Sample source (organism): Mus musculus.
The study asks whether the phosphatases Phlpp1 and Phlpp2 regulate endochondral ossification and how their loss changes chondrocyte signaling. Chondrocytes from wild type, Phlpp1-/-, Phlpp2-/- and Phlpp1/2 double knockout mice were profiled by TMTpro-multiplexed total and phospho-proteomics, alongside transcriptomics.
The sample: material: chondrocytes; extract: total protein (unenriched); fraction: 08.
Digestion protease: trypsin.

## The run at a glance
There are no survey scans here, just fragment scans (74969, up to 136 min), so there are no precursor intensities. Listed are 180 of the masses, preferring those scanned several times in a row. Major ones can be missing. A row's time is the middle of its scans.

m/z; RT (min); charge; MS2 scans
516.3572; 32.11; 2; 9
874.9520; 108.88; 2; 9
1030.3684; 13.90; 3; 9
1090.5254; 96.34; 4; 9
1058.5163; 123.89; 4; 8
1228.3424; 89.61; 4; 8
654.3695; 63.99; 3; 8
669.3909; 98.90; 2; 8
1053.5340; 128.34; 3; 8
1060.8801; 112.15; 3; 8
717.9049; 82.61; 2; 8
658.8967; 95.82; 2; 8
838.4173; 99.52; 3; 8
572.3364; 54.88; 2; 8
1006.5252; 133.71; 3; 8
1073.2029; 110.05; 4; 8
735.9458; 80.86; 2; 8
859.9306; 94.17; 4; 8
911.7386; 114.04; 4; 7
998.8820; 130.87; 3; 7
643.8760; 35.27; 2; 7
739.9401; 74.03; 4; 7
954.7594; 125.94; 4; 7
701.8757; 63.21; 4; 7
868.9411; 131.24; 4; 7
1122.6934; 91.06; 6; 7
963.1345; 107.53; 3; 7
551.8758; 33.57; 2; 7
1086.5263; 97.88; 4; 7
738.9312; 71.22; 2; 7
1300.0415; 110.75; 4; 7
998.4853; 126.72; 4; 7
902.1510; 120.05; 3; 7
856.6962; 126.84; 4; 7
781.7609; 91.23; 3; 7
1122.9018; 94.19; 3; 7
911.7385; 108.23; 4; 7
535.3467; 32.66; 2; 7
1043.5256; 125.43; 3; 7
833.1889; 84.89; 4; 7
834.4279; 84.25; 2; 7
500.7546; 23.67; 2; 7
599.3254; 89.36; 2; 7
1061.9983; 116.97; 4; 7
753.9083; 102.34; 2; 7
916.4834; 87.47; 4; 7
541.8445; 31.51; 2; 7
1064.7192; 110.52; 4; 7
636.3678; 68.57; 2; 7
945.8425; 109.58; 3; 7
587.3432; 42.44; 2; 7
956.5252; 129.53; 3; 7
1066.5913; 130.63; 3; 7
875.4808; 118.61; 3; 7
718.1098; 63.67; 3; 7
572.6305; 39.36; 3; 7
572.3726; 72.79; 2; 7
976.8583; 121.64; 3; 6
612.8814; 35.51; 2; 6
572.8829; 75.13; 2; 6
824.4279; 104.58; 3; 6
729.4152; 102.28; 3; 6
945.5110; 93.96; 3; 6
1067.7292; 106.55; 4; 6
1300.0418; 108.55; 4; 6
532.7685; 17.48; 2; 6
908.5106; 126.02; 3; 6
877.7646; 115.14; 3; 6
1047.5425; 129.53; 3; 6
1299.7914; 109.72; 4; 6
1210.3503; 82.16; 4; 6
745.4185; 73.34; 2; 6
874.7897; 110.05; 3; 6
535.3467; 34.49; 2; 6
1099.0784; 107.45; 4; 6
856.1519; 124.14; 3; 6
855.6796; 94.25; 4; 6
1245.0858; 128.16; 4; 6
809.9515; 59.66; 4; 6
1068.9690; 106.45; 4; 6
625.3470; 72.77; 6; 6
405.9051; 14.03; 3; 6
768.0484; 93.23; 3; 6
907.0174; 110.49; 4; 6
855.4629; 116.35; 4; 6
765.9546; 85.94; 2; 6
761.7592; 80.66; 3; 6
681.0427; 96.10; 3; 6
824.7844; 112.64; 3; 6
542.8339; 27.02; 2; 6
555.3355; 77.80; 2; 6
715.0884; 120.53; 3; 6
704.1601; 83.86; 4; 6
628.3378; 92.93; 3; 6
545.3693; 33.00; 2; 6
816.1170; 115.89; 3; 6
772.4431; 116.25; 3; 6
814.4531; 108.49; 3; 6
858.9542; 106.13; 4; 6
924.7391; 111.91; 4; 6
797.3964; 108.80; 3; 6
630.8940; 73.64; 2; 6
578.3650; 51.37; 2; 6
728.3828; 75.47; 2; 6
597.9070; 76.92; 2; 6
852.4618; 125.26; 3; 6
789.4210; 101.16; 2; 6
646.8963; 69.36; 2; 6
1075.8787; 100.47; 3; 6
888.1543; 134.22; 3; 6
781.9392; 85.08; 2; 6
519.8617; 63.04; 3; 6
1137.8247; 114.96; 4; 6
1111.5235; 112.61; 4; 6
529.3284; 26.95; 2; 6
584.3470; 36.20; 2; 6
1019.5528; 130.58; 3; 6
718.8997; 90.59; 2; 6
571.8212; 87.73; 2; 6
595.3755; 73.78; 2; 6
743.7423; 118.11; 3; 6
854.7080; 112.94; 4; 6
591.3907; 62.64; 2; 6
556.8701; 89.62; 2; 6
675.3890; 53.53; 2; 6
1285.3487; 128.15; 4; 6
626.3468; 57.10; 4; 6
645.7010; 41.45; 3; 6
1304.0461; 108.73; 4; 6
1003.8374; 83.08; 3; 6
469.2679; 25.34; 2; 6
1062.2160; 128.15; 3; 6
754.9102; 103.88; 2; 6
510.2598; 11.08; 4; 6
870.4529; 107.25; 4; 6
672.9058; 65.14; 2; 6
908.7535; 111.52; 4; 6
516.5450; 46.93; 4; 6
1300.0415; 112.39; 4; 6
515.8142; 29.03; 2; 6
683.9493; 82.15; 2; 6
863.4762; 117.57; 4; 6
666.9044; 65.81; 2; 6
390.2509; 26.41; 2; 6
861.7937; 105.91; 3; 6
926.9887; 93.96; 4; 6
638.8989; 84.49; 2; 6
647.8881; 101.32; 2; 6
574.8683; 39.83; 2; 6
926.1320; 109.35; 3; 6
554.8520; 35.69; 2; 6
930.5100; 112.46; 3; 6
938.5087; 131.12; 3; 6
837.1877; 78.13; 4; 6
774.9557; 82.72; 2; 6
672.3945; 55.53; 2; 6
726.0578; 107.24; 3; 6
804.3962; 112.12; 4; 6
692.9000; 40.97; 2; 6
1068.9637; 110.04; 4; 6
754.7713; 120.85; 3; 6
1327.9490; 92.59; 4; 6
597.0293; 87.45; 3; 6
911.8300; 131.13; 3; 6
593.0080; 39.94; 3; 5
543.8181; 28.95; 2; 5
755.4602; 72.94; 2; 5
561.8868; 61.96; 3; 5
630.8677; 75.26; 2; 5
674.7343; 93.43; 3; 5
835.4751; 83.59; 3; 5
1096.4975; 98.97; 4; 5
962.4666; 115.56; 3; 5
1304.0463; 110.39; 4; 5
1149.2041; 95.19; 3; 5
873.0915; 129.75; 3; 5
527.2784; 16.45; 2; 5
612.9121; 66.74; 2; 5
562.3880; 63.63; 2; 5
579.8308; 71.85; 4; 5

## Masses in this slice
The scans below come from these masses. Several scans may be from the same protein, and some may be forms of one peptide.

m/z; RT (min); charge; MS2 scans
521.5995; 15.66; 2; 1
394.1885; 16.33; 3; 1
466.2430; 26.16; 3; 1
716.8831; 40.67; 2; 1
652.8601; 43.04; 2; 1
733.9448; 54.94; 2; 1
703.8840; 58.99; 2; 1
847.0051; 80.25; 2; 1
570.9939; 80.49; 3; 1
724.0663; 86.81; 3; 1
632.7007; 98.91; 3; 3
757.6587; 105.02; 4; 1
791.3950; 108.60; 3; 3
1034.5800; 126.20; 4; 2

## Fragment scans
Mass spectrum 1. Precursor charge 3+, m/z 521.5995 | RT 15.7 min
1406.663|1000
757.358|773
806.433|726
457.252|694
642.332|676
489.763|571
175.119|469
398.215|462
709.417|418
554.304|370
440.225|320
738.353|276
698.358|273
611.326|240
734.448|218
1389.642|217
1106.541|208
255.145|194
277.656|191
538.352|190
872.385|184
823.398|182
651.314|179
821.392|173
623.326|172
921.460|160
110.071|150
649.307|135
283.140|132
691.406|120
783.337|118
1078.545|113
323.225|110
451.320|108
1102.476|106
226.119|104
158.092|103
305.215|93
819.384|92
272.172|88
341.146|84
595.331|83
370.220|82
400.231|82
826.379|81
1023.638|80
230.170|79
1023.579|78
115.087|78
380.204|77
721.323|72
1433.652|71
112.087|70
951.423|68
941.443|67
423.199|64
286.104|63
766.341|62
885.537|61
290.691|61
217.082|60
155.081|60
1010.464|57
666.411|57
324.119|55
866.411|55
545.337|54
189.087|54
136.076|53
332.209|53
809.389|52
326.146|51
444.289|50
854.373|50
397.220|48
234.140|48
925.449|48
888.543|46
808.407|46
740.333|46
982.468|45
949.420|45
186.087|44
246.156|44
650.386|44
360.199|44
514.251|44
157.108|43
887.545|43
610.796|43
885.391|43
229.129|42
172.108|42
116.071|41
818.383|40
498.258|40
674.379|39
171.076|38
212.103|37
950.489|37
Interpreted peaks: none
Rank 1: no confident match

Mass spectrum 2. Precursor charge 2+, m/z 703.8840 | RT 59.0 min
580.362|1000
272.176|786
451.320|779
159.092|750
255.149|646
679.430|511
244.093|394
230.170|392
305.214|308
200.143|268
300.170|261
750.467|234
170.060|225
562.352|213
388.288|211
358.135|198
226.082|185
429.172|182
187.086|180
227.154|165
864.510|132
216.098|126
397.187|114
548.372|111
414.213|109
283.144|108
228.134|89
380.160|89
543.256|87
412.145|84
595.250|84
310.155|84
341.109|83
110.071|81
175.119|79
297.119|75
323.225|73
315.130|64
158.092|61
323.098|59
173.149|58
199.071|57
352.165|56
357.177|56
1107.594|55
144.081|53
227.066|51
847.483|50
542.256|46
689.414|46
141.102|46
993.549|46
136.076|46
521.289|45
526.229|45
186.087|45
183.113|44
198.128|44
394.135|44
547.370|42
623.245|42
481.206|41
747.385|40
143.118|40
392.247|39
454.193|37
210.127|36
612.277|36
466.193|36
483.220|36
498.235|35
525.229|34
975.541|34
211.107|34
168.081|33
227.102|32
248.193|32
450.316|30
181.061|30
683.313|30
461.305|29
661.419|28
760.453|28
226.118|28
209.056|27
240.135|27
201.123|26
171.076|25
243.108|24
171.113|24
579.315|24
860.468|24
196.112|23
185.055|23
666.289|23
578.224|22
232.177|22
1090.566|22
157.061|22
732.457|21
Interpreted peaks: 143.118 [internal-AV-28], 158.092 [internal-NA-28], 159.092 [W immonium], 171.113 [internal-AV], 186.087 [internal-NA], 216.098 [internal-NE-28], 226.082 [internal-NE-18], 228.134 [internal-LN], 244.093 [internal-NE], 272.176 [a2], 297.119 [internal-ENA-18], 300.170 [b2], 305.214 [intact tag], 315.130 [internal-ENA], 357.177 [internal-LNE], 358.135 [internal-NEN], 397.187 [b3-17], 414.213 [b3], 429.172 [internal-NENA], 451.320 [y1], 526.229 [b4-17], 543.256 [b4], 562.352 [y2-18], 580.362 [y2], 661.419 [y3-18], 679.430 [y3], 732.457 [y4-18], 750.467 [y4], 847.483 [y5-17], 864.510 [y5], 975.541 [y6-18], 993.549 [y6], 1090.566 [y7-17], 1107.594 [y7]
Rank 1: WLNENAVEK(tmtpro)
Probability correct: 0.99
Protein: Adenosylhomocysteinase (Ahcy, P50247)

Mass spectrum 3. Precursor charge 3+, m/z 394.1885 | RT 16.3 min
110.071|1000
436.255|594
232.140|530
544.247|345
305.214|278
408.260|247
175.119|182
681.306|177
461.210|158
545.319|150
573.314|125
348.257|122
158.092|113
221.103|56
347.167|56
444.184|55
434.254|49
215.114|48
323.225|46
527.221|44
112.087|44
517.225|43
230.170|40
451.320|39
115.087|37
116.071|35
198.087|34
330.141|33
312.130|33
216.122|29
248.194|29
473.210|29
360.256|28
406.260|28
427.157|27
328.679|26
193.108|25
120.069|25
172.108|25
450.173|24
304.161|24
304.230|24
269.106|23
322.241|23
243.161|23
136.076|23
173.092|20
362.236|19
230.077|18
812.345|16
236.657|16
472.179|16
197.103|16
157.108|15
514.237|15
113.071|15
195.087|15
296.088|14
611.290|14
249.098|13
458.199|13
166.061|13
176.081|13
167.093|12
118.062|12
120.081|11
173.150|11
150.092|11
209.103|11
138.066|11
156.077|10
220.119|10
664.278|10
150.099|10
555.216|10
Interpreted peaks: 110.071 [H immonium], 112.087 [R-17 immonium], 157.108 [y1-18], 158.092 [y1-17], 175.119 [y1], 215.114 [y2-17], 230.077 [internal-ND], 232.140 [y2], 305.214 [intact tag], 330.141 [y3-17], 347.167 [y3], 408.260 [a1], 436.255 [b1], 444.184 [y4-17], 461.210 [y4], 544.247 [y5-64], 545.319 [a2], 573.314 [b2], 681.306 [y6-64]
Rank 1: (tmtpro)-MHM(ox)NDGR
Probability correct: 0.99
Protein: UDP-glucuronic acid decarboxylase 1 (Uxs1, Q91XL3)

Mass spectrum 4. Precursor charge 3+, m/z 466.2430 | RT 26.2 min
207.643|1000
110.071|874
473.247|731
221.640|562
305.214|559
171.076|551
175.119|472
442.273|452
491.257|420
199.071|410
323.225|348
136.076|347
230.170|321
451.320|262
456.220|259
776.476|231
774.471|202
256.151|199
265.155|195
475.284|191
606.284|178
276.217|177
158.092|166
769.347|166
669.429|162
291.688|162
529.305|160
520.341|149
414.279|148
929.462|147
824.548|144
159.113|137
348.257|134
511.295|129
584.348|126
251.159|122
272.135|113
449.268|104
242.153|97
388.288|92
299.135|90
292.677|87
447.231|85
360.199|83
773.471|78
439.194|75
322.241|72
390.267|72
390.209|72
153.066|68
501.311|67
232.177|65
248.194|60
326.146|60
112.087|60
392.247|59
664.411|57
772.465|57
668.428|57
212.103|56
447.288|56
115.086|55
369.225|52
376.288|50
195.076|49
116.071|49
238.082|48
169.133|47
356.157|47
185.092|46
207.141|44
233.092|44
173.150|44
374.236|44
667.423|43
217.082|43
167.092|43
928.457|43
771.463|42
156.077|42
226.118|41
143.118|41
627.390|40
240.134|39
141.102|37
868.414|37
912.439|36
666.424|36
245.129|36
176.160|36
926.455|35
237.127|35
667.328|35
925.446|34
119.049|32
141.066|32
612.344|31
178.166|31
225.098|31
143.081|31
Interpreted peaks: 110.071 [H immonium], 112.087 [R-17 immonium], 136.076 [Y immonium], 158.092 [y1-17], 175.119 [y1], 221.640 [b1^2+], 237.127 [y4-18^2+], 256.151 [b2-18^2+], 265.155 [b2^2+], 272.135 [y2-17], 305.214 [intact tag], 390.209 [y3], 414.279 [a1], 442.273 [b1], 473.247 [y4-18], 491.257 [y4], 501.311 [a2], 511.295 [b2-18], 529.305 [b2], 606.284 [y5], 769.347 [y6], 868.414 [y7]
Rank 1: (tmtpro)-HSVYDTTNR
Probability correct: 0.99
Protein: Dystonin (Dst, Q91ZU6)

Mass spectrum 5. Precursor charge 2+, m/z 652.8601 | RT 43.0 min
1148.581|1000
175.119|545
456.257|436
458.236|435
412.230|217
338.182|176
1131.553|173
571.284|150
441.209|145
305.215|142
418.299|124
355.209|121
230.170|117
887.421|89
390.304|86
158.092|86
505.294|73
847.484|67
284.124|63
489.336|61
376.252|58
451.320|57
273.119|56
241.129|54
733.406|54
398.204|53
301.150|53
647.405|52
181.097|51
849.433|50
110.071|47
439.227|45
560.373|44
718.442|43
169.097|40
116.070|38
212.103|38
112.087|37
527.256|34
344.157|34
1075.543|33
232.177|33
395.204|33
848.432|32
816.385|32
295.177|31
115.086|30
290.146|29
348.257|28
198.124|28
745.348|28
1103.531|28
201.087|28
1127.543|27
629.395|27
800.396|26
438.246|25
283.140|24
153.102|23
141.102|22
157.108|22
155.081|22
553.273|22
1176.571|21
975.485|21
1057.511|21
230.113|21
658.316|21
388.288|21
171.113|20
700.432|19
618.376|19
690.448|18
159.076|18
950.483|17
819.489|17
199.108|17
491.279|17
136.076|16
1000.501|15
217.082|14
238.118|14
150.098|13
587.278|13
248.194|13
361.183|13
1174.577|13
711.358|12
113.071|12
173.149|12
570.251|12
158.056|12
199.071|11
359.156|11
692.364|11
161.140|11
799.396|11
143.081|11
Interpreted peaks: 112.087 [R-17 immonium], 157.108 [y1-18], 158.092 [y1-17], 175.119 [y1], 212.103 [internal-AAS-18], 230.113 [internal-AAS], 273.119 [y2-17], 284.124 [internal-PAD], 290.146 [y2], 301.150 [internal-AASA], 305.215 [intact tag], 344.157 [y3-17], 359.156 [internal-ASAE], 361.183 [y3], 390.304 [a1], 418.299 [b1], 441.209 [y4-17], 458.236 [y4], 489.336 [b2], 560.373 [b3], 570.251 [y5-17], 587.278 [y5], 629.395 [b4-18], 647.405 [b4], 658.316 [y6], 690.448 [a5], 700.432 [b5-18], 718.442 [b5], 745.348 [y7], 816.385 [y8], 819.489 [a6], 847.484 [b6], 887.421 [y9]
Rank 1: (tmtpro)-IAASAEPADR
Probability correct: 0.99
Protein: Dystonin (Dst, Q91ZU6)

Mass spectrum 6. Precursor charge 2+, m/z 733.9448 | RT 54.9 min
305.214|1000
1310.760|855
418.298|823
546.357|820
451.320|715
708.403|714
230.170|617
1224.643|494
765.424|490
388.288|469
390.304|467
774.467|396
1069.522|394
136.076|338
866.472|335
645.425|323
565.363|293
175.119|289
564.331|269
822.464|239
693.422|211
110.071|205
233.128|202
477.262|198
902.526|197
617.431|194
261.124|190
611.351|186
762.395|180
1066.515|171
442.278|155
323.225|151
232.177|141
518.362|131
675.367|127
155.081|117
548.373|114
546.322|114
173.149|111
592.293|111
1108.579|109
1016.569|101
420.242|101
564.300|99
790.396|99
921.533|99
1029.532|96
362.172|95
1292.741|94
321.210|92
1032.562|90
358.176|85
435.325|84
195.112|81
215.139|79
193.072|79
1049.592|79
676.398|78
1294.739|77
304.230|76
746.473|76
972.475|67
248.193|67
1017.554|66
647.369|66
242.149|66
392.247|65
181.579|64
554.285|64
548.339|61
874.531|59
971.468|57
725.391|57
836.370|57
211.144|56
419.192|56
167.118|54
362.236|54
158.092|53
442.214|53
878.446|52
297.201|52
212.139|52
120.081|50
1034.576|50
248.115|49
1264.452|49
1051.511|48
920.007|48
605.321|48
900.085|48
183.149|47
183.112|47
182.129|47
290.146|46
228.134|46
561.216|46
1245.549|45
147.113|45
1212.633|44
Interpreted peaks: 305.214 [intact tag], 390.304 [a1], 418.298 [b1], 451.320 [y1], 518.362 [a2], 546.357 [b2], 548.339 [y2-17], 565.363 [y2], 617.431 [a3], 645.425 [b3], 676.398 [y3-17], 693.422 [y3], 746.473 [a4], 774.467 [b4], 822.464 [y4], 874.531 [a5], 902.526 [b5], 921.533 [y5], 1016.569 [b6], 1032.562 [y6-17], 1049.592 [y6]
Rank 1: (tmtpro)-LQVEQNK(tmtpro)
Probability correct: 0.99
Protein: Dystonin (Dst, Q91ZU6)

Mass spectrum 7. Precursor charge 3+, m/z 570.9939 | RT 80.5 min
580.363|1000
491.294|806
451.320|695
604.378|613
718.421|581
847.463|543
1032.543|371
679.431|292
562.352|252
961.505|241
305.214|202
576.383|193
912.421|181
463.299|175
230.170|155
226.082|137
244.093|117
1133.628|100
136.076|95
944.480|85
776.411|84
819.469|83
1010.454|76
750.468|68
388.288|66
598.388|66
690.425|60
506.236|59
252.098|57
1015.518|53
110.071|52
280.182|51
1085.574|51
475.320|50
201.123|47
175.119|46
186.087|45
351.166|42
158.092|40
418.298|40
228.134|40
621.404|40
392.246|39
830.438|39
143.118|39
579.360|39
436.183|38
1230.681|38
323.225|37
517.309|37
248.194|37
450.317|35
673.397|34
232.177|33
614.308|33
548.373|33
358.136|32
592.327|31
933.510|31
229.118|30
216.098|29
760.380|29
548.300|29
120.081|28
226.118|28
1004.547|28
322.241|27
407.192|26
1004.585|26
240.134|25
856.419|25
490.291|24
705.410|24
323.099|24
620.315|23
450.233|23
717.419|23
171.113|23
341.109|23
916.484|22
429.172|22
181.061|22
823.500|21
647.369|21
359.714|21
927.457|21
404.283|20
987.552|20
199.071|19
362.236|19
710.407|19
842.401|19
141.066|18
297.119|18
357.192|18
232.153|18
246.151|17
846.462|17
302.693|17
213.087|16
Relative to scan 2, this peptide measures about 304.21 Da heavier. The peaks in common include that scan's y1, y2, y3 and y4. Moved by the same mass: scan 2's b2 to 604.378, b3 to 718.421, b4 to 847.463.
Interpreted peaks: 143.118 [internal-AV-28], 158.092 [internal-NA-28], 171.113 [internal-AV], 186.087 [internal-NA], 201.123 [internal-VE-28], 216.098 [internal-NE-28], 226.082 [internal-NE-18], 228.134 [internal-LN], 229.118 [internal-VE], 244.093 [internal-NE], 305.214 [intact tag], 358.136 [internal-NEN], 429.172 [internal-NENA], 451.320 [y1], 463.299 [a1], 491.294 [b1], 562.352 [y2-18], 576.383 [a2], 580.363 [y2], 604.378 [b2], 679.431 [y3], 690.425 [a3], 718.421 [b3], 750.468 [y4], 819.469 [a4], 830.438 [b4-17], 847.463 [b4], 933.510 [a5], 944.480 [b5-17], 961.505 [b5], 1004.547 [a6], 1015.518 [b6-17], 1032.543 [b6]
Rank 1: (tmtpro)-WLNENAVEK(tmtpro)
Probability correct: 0.99
Protein: Adenosylhomocysteinase (Ahcy, P50247)

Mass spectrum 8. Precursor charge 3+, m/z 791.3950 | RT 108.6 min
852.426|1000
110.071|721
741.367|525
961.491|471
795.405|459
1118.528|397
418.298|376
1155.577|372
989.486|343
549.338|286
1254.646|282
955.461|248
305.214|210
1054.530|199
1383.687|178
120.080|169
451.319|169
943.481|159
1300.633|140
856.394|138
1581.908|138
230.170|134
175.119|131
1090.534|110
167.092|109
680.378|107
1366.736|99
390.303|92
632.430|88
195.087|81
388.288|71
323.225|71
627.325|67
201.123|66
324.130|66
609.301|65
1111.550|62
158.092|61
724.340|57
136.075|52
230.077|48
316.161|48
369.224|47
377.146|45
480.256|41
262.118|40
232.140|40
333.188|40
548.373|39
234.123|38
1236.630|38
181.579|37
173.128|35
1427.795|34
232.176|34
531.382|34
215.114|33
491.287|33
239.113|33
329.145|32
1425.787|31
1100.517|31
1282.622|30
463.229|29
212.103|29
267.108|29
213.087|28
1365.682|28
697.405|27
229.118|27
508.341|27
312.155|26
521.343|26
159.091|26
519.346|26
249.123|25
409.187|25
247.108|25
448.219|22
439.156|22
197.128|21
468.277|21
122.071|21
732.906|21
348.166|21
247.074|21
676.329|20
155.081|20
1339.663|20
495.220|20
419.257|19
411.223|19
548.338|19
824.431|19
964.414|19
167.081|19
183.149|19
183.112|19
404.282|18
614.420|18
Interpreted peaks: 110.071 [H immonium], 120.080 [F immonium], 158.092 [y1-17], 167.092 [internal-GH-28], 173.128 [internal-VT-28], 175.119 [y1], 183.112 [internal-VT-18], 195.087 [internal-GH], 201.123 [internal-VT], 215.114 [y2-17], 229.118 [internal-EV], 230.077 [internal-DN], 232.140 [y2], 234.123 [internal-NF-28], 239.113 [internal-HE-28], 247.074 [internal-MD], 249.123 [internal-FT], 262.118 [internal-NF], 267.108 [internal-HE], 305.214 [intact tag], 316.161 [y3-17], 324.130 [internal-GHE], 329.145 [internal-VDN], 333.188 [y3], 377.146 [internal-DNF], 390.303 [a1], 409.187 [internal-NFF], 418.298 [b1], 439.156 [internal-DGHE], 463.229 [y4-17], 480.256 [y4], 521.343 [a2], 549.338 [b2], 609.301 [b8^2+], 627.325 [y5], 680.378 [b3], 724.340 [y6-17], 741.367 [y6], 795.405 [b4], 824.431 [a5], 852.426 [b5], 856.394 [y7], 955.461 [y8], 961.491 [a6], 989.486 [b6], 1054.530 [y9], 1090.534 [b17-18^2+], 1100.517 [b7-18], 1118.528 [b7], 1155.577 [y10], 1236.630 [y11-18], 1254.646 [y11], 1300.633 [b9-18], 1365.682 [y12-18], 1383.687 [y12]
Rank 1: (tmtpro)-LMMDGHEVTVVDNFFTGR
Probability correct: 0.99
Protein: UDP-glucuronic acid decarboxylase 1 (Uxs1, Q91XL3)

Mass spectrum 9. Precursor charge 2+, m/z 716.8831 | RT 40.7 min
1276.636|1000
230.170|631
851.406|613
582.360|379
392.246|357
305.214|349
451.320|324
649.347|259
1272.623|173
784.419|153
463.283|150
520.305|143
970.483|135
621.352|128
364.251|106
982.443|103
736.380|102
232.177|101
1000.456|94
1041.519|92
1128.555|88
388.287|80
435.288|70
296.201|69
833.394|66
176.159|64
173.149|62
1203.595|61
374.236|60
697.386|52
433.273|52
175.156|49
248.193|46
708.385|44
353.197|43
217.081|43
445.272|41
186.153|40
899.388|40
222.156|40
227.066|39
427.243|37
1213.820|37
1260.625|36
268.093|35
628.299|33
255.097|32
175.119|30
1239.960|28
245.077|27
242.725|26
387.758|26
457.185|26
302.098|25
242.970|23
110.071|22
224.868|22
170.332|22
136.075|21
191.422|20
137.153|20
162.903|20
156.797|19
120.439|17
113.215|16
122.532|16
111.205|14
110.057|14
Interpreted peaks: 217.081 [internal-ES], 305.214 [intact tag], 364.251 [a1], 392.246 [b1], 435.288 [a2], 445.272 [b2-18], 451.320 [y1], 463.283 [b2], 520.305 [b3], 582.360 [y2], 621.352 [a4], 649.347 [b4], 697.386 [y3], 708.385 [a5], 736.380 [b5], 784.419 [y4], 833.394 [b6-18], 851.406 [b6], 970.483 [y6], 982.443 [b7], 1041.519 [y7]
Rank 1: (tmtpro)-SAGESDMK(tmtpro)
Probability correct: 0.99
Protein: Very long chain fatty acid elongase 5 (Elovl5, Q8BHI7)

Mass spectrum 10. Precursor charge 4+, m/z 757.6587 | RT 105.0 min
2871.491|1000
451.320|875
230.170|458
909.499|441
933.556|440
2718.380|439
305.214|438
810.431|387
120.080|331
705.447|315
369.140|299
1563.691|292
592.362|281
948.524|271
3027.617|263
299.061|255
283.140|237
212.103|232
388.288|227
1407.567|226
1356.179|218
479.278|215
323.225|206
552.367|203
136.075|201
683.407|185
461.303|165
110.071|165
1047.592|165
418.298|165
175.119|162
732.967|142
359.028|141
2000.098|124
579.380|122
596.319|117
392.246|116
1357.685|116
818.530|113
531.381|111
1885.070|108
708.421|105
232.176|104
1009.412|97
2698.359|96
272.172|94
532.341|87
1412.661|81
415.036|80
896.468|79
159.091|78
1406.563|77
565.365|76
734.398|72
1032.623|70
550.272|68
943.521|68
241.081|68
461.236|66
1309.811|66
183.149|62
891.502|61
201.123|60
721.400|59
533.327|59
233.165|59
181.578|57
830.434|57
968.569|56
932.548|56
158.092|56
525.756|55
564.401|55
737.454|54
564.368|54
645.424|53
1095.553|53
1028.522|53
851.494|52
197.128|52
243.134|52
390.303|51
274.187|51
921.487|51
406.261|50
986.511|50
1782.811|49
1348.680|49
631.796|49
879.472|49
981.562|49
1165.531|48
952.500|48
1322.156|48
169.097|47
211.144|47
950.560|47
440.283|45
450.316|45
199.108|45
Interpreted peaks: 159.091 [W immonium], 305.214 [intact tag], 392.246 [b1], 451.320 [y1], 479.278 [b2], 552.367 [y2], 564.368 [a3], 592.362 [b3], 683.407 [y3], 705.447 [b4], 732.967 [b8^2+], 818.530 [b5], 933.556 [b6], 1028.522 [y6], 1032.623 [b7], 1563.691 [y10], 1885.070 [b11], 2000.098 [b12], 3027.617 [parent]
Rank 1: (tmtpro)-SSILLDVK(tmtpro)PWDDETDMTK(tmtpro) and a sodium ion in place of a proton (+21.982 Da), position not fixed by the fragments
Probability correct: 0.90
Protein: Elongation factor 1-beta (Eef1b, O70251)

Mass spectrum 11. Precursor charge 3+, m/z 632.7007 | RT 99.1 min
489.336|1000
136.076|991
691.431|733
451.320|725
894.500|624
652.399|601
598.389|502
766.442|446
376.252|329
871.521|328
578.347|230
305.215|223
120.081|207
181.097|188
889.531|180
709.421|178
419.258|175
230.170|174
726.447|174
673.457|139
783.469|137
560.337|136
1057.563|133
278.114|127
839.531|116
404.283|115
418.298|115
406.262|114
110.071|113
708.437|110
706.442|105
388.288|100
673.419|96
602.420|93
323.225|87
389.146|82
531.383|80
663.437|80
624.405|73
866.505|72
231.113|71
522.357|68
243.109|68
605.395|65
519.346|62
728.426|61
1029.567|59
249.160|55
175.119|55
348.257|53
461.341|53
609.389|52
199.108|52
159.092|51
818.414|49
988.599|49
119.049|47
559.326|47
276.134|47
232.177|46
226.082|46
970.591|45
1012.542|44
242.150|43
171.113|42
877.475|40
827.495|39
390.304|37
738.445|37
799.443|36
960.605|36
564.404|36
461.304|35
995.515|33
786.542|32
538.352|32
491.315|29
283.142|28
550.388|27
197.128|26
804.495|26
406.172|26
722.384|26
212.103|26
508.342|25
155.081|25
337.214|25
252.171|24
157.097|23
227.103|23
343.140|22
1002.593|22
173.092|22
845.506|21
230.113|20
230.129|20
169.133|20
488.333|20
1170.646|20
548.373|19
Interpreted peaks: 120.081 [F immonium], 136.076 [Y immonium], 242.150 [internal-LQ], 243.109 [internal-NQ], 276.134 [internal-QF], 278.114 [internal-YN], 305.215 [intact tag], 348.257 [a1], 376.252 [b1], 406.172 [internal-YNQ], 451.320 [y1], 461.341 [a2], 489.336 [b2], 598.389 [y2], 624.405 [a3], 652.399 [b3], 708.437 [y3-18], 709.421 [y3-17], 726.447 [y3], 738.445 [a4], 766.442 [b4], 839.531 [y4], 866.505 [a5], 877.475 [b5-17], 894.500 [b5], 1002.593 [y5], 1029.567 [a6], 1057.563 [b6], 1170.646 [b7]
Rank 1: (tmtpro)-ALYNQYLQFK(tmtpro)
Probability correct: 0.99
Protein: Dystonin (Dst, Q91ZU6)

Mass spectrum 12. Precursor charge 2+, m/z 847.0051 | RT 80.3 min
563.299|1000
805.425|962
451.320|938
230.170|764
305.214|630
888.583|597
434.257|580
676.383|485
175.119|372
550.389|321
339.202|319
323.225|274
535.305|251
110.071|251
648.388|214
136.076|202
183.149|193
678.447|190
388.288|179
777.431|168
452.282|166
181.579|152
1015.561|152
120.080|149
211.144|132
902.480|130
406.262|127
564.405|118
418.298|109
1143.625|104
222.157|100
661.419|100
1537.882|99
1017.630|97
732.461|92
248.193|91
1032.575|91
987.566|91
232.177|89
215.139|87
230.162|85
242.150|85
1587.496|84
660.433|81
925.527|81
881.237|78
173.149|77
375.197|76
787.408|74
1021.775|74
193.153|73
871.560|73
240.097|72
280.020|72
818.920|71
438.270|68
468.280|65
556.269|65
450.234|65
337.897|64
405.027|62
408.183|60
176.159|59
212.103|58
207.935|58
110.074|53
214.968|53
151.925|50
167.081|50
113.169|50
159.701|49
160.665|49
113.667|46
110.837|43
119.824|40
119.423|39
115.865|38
Interpreted peaks: 183.149 [internal-PL-28], 211.144 [internal-PL], 242.150 [internal-LQ], 305.214 [intact tag], 339.202 [internal-PLQ], 406.262 [a1], 434.257 [b1], 438.270 [internal-PLQV], 451.320 [y1], 535.305 [a2], 550.389 [y2], 563.299 [b2], 648.388 [a3], 660.433 [y3-18], 661.419 [y3-17], 676.383 [b3], 678.447 [y3], 777.431 [a4], 787.408 [b4-18], 805.425 [b4], 871.560 [y5-17], 888.583 [y5], 902.480 [b5], 987.566 [a6], 1015.561 [b6], 1017.630 [y6], 1143.625 [b7]
Rank 1: (tmtpro)-EEIEPLQVK(tmtpro)
Probability correct: 0.99
Protein: Dystonin (Dst, Q91ZU6)

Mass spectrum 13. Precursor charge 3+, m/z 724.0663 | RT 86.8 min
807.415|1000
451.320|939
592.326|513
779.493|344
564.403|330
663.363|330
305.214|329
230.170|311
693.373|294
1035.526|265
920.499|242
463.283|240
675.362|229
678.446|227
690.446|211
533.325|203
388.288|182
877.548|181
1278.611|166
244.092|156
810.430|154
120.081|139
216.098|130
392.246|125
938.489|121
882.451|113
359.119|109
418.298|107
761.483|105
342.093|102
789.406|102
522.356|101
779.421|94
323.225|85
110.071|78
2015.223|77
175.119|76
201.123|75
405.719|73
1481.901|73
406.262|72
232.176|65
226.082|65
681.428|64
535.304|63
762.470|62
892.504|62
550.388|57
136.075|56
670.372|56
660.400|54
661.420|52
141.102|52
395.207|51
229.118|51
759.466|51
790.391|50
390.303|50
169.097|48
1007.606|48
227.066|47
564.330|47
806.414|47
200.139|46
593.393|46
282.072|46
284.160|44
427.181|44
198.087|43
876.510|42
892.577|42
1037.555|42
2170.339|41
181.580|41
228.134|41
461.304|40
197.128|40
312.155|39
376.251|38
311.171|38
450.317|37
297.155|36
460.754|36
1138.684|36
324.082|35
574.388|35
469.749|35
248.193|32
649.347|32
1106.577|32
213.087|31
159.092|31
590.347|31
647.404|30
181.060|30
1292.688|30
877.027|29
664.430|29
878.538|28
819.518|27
Interpreted peaks: 198.087 [internal-TN-18], 200.139 [internal-NI-28], 201.123 [internal-ID-28], 216.098 [internal-TN], 228.134 [internal-NI], 229.118 [internal-ID], 244.092 [internal-DQ], 305.214 [intact tag], 359.119 [internal-DQD], 392.246 [b1], 451.320 [y1], 463.283 [b2], 564.330 [a3], 564.403 [y2], 592.326 [b3], 661.420 [y3-17], 675.362 [b4-18], 678.446 [y3], 693.373 [b4], 761.483 [y4-18], 762.470 [y4-17], 779.421 [a5], 779.493 [y4], 789.406 [b5-18], 790.391 [b5-17], 807.415 [b5], 892.504 [a6], 892.577 [y5], 920.499 [b6], 1007.606 [y6], 1035.526 [b7], 1278.611 [b9]
Rank 1: (tmtpro)-SAETNIDQDITNLK(tmtpro)
Probability correct: 0.99
Protein: Dystonin (Dst, Q91ZU6)

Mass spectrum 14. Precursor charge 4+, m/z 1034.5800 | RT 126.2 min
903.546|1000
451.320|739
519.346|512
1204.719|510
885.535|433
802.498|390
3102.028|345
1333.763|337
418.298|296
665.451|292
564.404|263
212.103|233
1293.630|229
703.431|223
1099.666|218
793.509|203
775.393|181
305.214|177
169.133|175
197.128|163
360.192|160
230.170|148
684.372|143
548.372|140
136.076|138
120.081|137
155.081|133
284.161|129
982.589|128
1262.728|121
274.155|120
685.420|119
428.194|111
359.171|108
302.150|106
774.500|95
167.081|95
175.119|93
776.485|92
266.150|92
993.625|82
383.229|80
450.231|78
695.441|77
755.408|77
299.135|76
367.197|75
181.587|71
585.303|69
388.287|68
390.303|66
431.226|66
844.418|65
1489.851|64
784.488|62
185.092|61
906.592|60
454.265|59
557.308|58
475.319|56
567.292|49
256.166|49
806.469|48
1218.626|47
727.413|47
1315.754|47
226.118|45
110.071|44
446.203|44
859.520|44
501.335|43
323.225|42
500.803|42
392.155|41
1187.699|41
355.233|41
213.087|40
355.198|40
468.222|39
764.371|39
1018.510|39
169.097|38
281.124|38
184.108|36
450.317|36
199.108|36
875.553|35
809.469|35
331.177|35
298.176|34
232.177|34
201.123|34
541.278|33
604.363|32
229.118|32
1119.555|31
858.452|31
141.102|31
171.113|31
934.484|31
Interpreted peaks: 120.081 [F immonium], 136.076 [Y immonium], 141.102 [internal-AP-28], 155.081 [internal-PG], 167.081 [internal-PS-18], 169.097 [internal-AP], 169.133 [internal-PV-28], 171.113 [internal-VA], 184.108 [internal-PN-28], 185.092 [internal-PS], 197.128 [internal-PV], 199.108 [internal-TP], 201.123 [internal-VT], 212.103 [internal-PN], 226.118 [internal-APG], 229.118 [internal-VE], 266.150 [internal-PSV-18], 281.124 [internal-PNS-18], 284.161 [internal-PSV], 298.176 [internal-VTP], 299.135 [internal-PNS], 302.150 [internal-PGF], 305.214 [intact tag], 359.171 [internal-PNF], 360.192 [internal-PVY], 383.229 [internal-PSVV], 390.303 [a1], 418.298 [b1], 431.226 [internal-PVYA], 446.203 [internal-PNFS], 451.320 [y1], 454.265 [internal-PSVVA], 501.335 [b2-18], 519.346 [b2], 564.404 [y2], 585.303 [internal-PVYAPG], 665.451 [y3], 685.420 [b4-18], 703.431 [b4], 774.500 [a5], 776.485 [y4-17], 784.488 [b5-18], 793.509 [y4], 802.498 [b5], 875.553 [a6], 885.535 [b6-18], 903.546 [b6], 906.592 [y5], 982.589 [b7-18], 993.625 [y6], 1099.666 [b8], 1187.699 [y8-17], 1204.719 [y8], 1262.728 [b9], 1315.754 [b10-18], 1333.763 [b10], 1489.851 [y11]
Rank 1: (tmtpro)-LTPSVTPVYAPGFPSVVAPNFSLGVEPNSLQTLK(tmtpro)
Probability correct: 0.90
Protein: Dystonin (Dst, Q91ZU6)

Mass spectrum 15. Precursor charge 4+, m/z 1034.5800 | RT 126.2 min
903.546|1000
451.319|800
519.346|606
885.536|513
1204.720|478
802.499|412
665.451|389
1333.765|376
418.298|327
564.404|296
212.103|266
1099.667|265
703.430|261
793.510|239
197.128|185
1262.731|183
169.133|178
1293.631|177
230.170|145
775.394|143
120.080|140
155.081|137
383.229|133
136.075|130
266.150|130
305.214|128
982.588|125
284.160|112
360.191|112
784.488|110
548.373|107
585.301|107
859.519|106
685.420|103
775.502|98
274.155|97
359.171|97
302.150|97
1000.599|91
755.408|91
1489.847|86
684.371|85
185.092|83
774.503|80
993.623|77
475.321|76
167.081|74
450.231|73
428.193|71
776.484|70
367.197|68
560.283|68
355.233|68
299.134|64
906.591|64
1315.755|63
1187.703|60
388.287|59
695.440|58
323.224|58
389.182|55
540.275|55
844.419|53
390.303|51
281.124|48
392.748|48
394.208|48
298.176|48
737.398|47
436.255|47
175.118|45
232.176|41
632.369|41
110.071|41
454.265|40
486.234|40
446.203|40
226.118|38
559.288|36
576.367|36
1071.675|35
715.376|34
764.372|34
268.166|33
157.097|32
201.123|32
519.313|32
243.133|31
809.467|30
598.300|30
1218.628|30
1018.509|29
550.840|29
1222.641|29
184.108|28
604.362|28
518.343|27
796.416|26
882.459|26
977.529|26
Same precursor as scan 14 and at about the same time. Recurring here: scan 14's y1, y2, y3, y4, y5, y6, y8 and y11.
Interpreted peaks: 120.080 [F immonium], 136.075 [Y immonium], 155.081 [internal-PG], 157.097 [internal-GV], 167.081 [internal-PS-18], 169.133 [internal-PV-28], 184.108 [internal-PN-28], 185.092 [internal-PS], 197.128 [internal-PV], 201.123 [internal-VT], 212.103 [internal-PN], 226.118 [internal-APG], 266.150 [internal-PSV-18], 268.166 [internal-VAP], 281.124 [internal-PNS-18], 284.160 [internal-PSV], 298.176 [internal-VTP], 299.134 [internal-PNS], 302.150 [internal-PGF], 305.214 [intact tag], 359.171 [internal-PNF], 360.191 [internal-PVY], 383.229 [internal-PSVV], 389.182 [internal-YAPG], 390.303 [a1], 418.298 [b1], 446.203 [internal-PNFS], 451.319 [y1], 454.265 [internal-PSVVA], 486.234 [internal-PGFPS], 519.346 [b2], 540.275 [internal-PNSLQ], 559.288 [internal-PNFSL], 564.404 [y2], 585.301 [internal-PVYAPG], 665.451 [y3], 685.420 [b4-18], 703.430 [b4], 774.503 [a5], 775.502 [y4-18], 776.484 [y4-17], 784.488 [b5-18], 793.510 [y4], 802.499 [b5], 885.536 [b6-18], 903.546 [b6], 906.591 [y5], 982.588 [b7-18], 993.623 [y6], 1000.599 [b7], 1071.675 [a8], 1099.667 [b8], 1187.703 [y8-17], 1204.720 [y8], 1262.731 [b9], 1315.755 [b10-18], 1333.765 [b10], 1489.847 [y11]
Rank 1: (tmtpro)-LTPSVTPVYAPGFPSVVAPNFSLGVEPNSLQTLK(tmtpro)
Probability correct: 0.99
Protein: Dystonin (Dst, Q91ZU6)

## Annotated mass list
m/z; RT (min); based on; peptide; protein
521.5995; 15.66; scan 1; unknown; -
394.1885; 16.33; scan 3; (tmtpro)-MHM(ox)NDGR; Uxs1
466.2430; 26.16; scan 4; (tmtpro)-HSVYDTTNR; Dst
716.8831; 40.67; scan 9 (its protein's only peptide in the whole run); (tmtpro)-SAGESDMK(tmtpro); Elovl5 (rests on one peptide)
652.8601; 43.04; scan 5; (tmtpro)-IAASAEPADR; Dst
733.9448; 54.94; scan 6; (tmtpro)-LQVEQNK(tmtpro); Dst
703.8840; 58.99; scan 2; WLNENAVEK(tmtpro); Ahcy
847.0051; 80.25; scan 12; (tmtpro)-EEIEPLQVK(tmtpro); Dst
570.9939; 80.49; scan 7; (tmtpro)-WLNENAVEK(tmtpro); Ahcy
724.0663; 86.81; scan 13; (tmtpro)-SAETNIDQDITNLK(tmtpro); Dst
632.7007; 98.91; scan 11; (tmtpro)-ALYNQYLQFK(tmtpro); Dst
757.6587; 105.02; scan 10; (tmtpro)-SSILLDVK(tmtpro)PWDDETDMTK(tmtpro), carrying a sodium ion in place of a proton (+21.982 Da) at an undetermined site; Eef1b
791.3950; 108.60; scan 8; (tmtpro)-LMMDGHEVTVVDNFFTGR; Uxs1
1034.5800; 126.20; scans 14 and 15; (tmtpro)-LTPSVTPVYAPGFPSVVAPNFSLGVEPNSLQTLK(tmtpro); Dst

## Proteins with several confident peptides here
- Scans 3 and 8: 2 peptides of UDP-glucuronic acid decarboxylase 1 (Uxs1, Q91XL3). These scans cover residues 108-125 and 266-272 of its 420 residues.
- Scans 4, 5, 6, 11, 12, 13, 14 and 15: 7 peptides of Dystonin (Dst, Q91ZU6). These scans cover residues 308-317, 547-580, 4484-4490, 5261-5269, 5390-5399, 6382-6395 and 6580-6588 of its 7393 residues.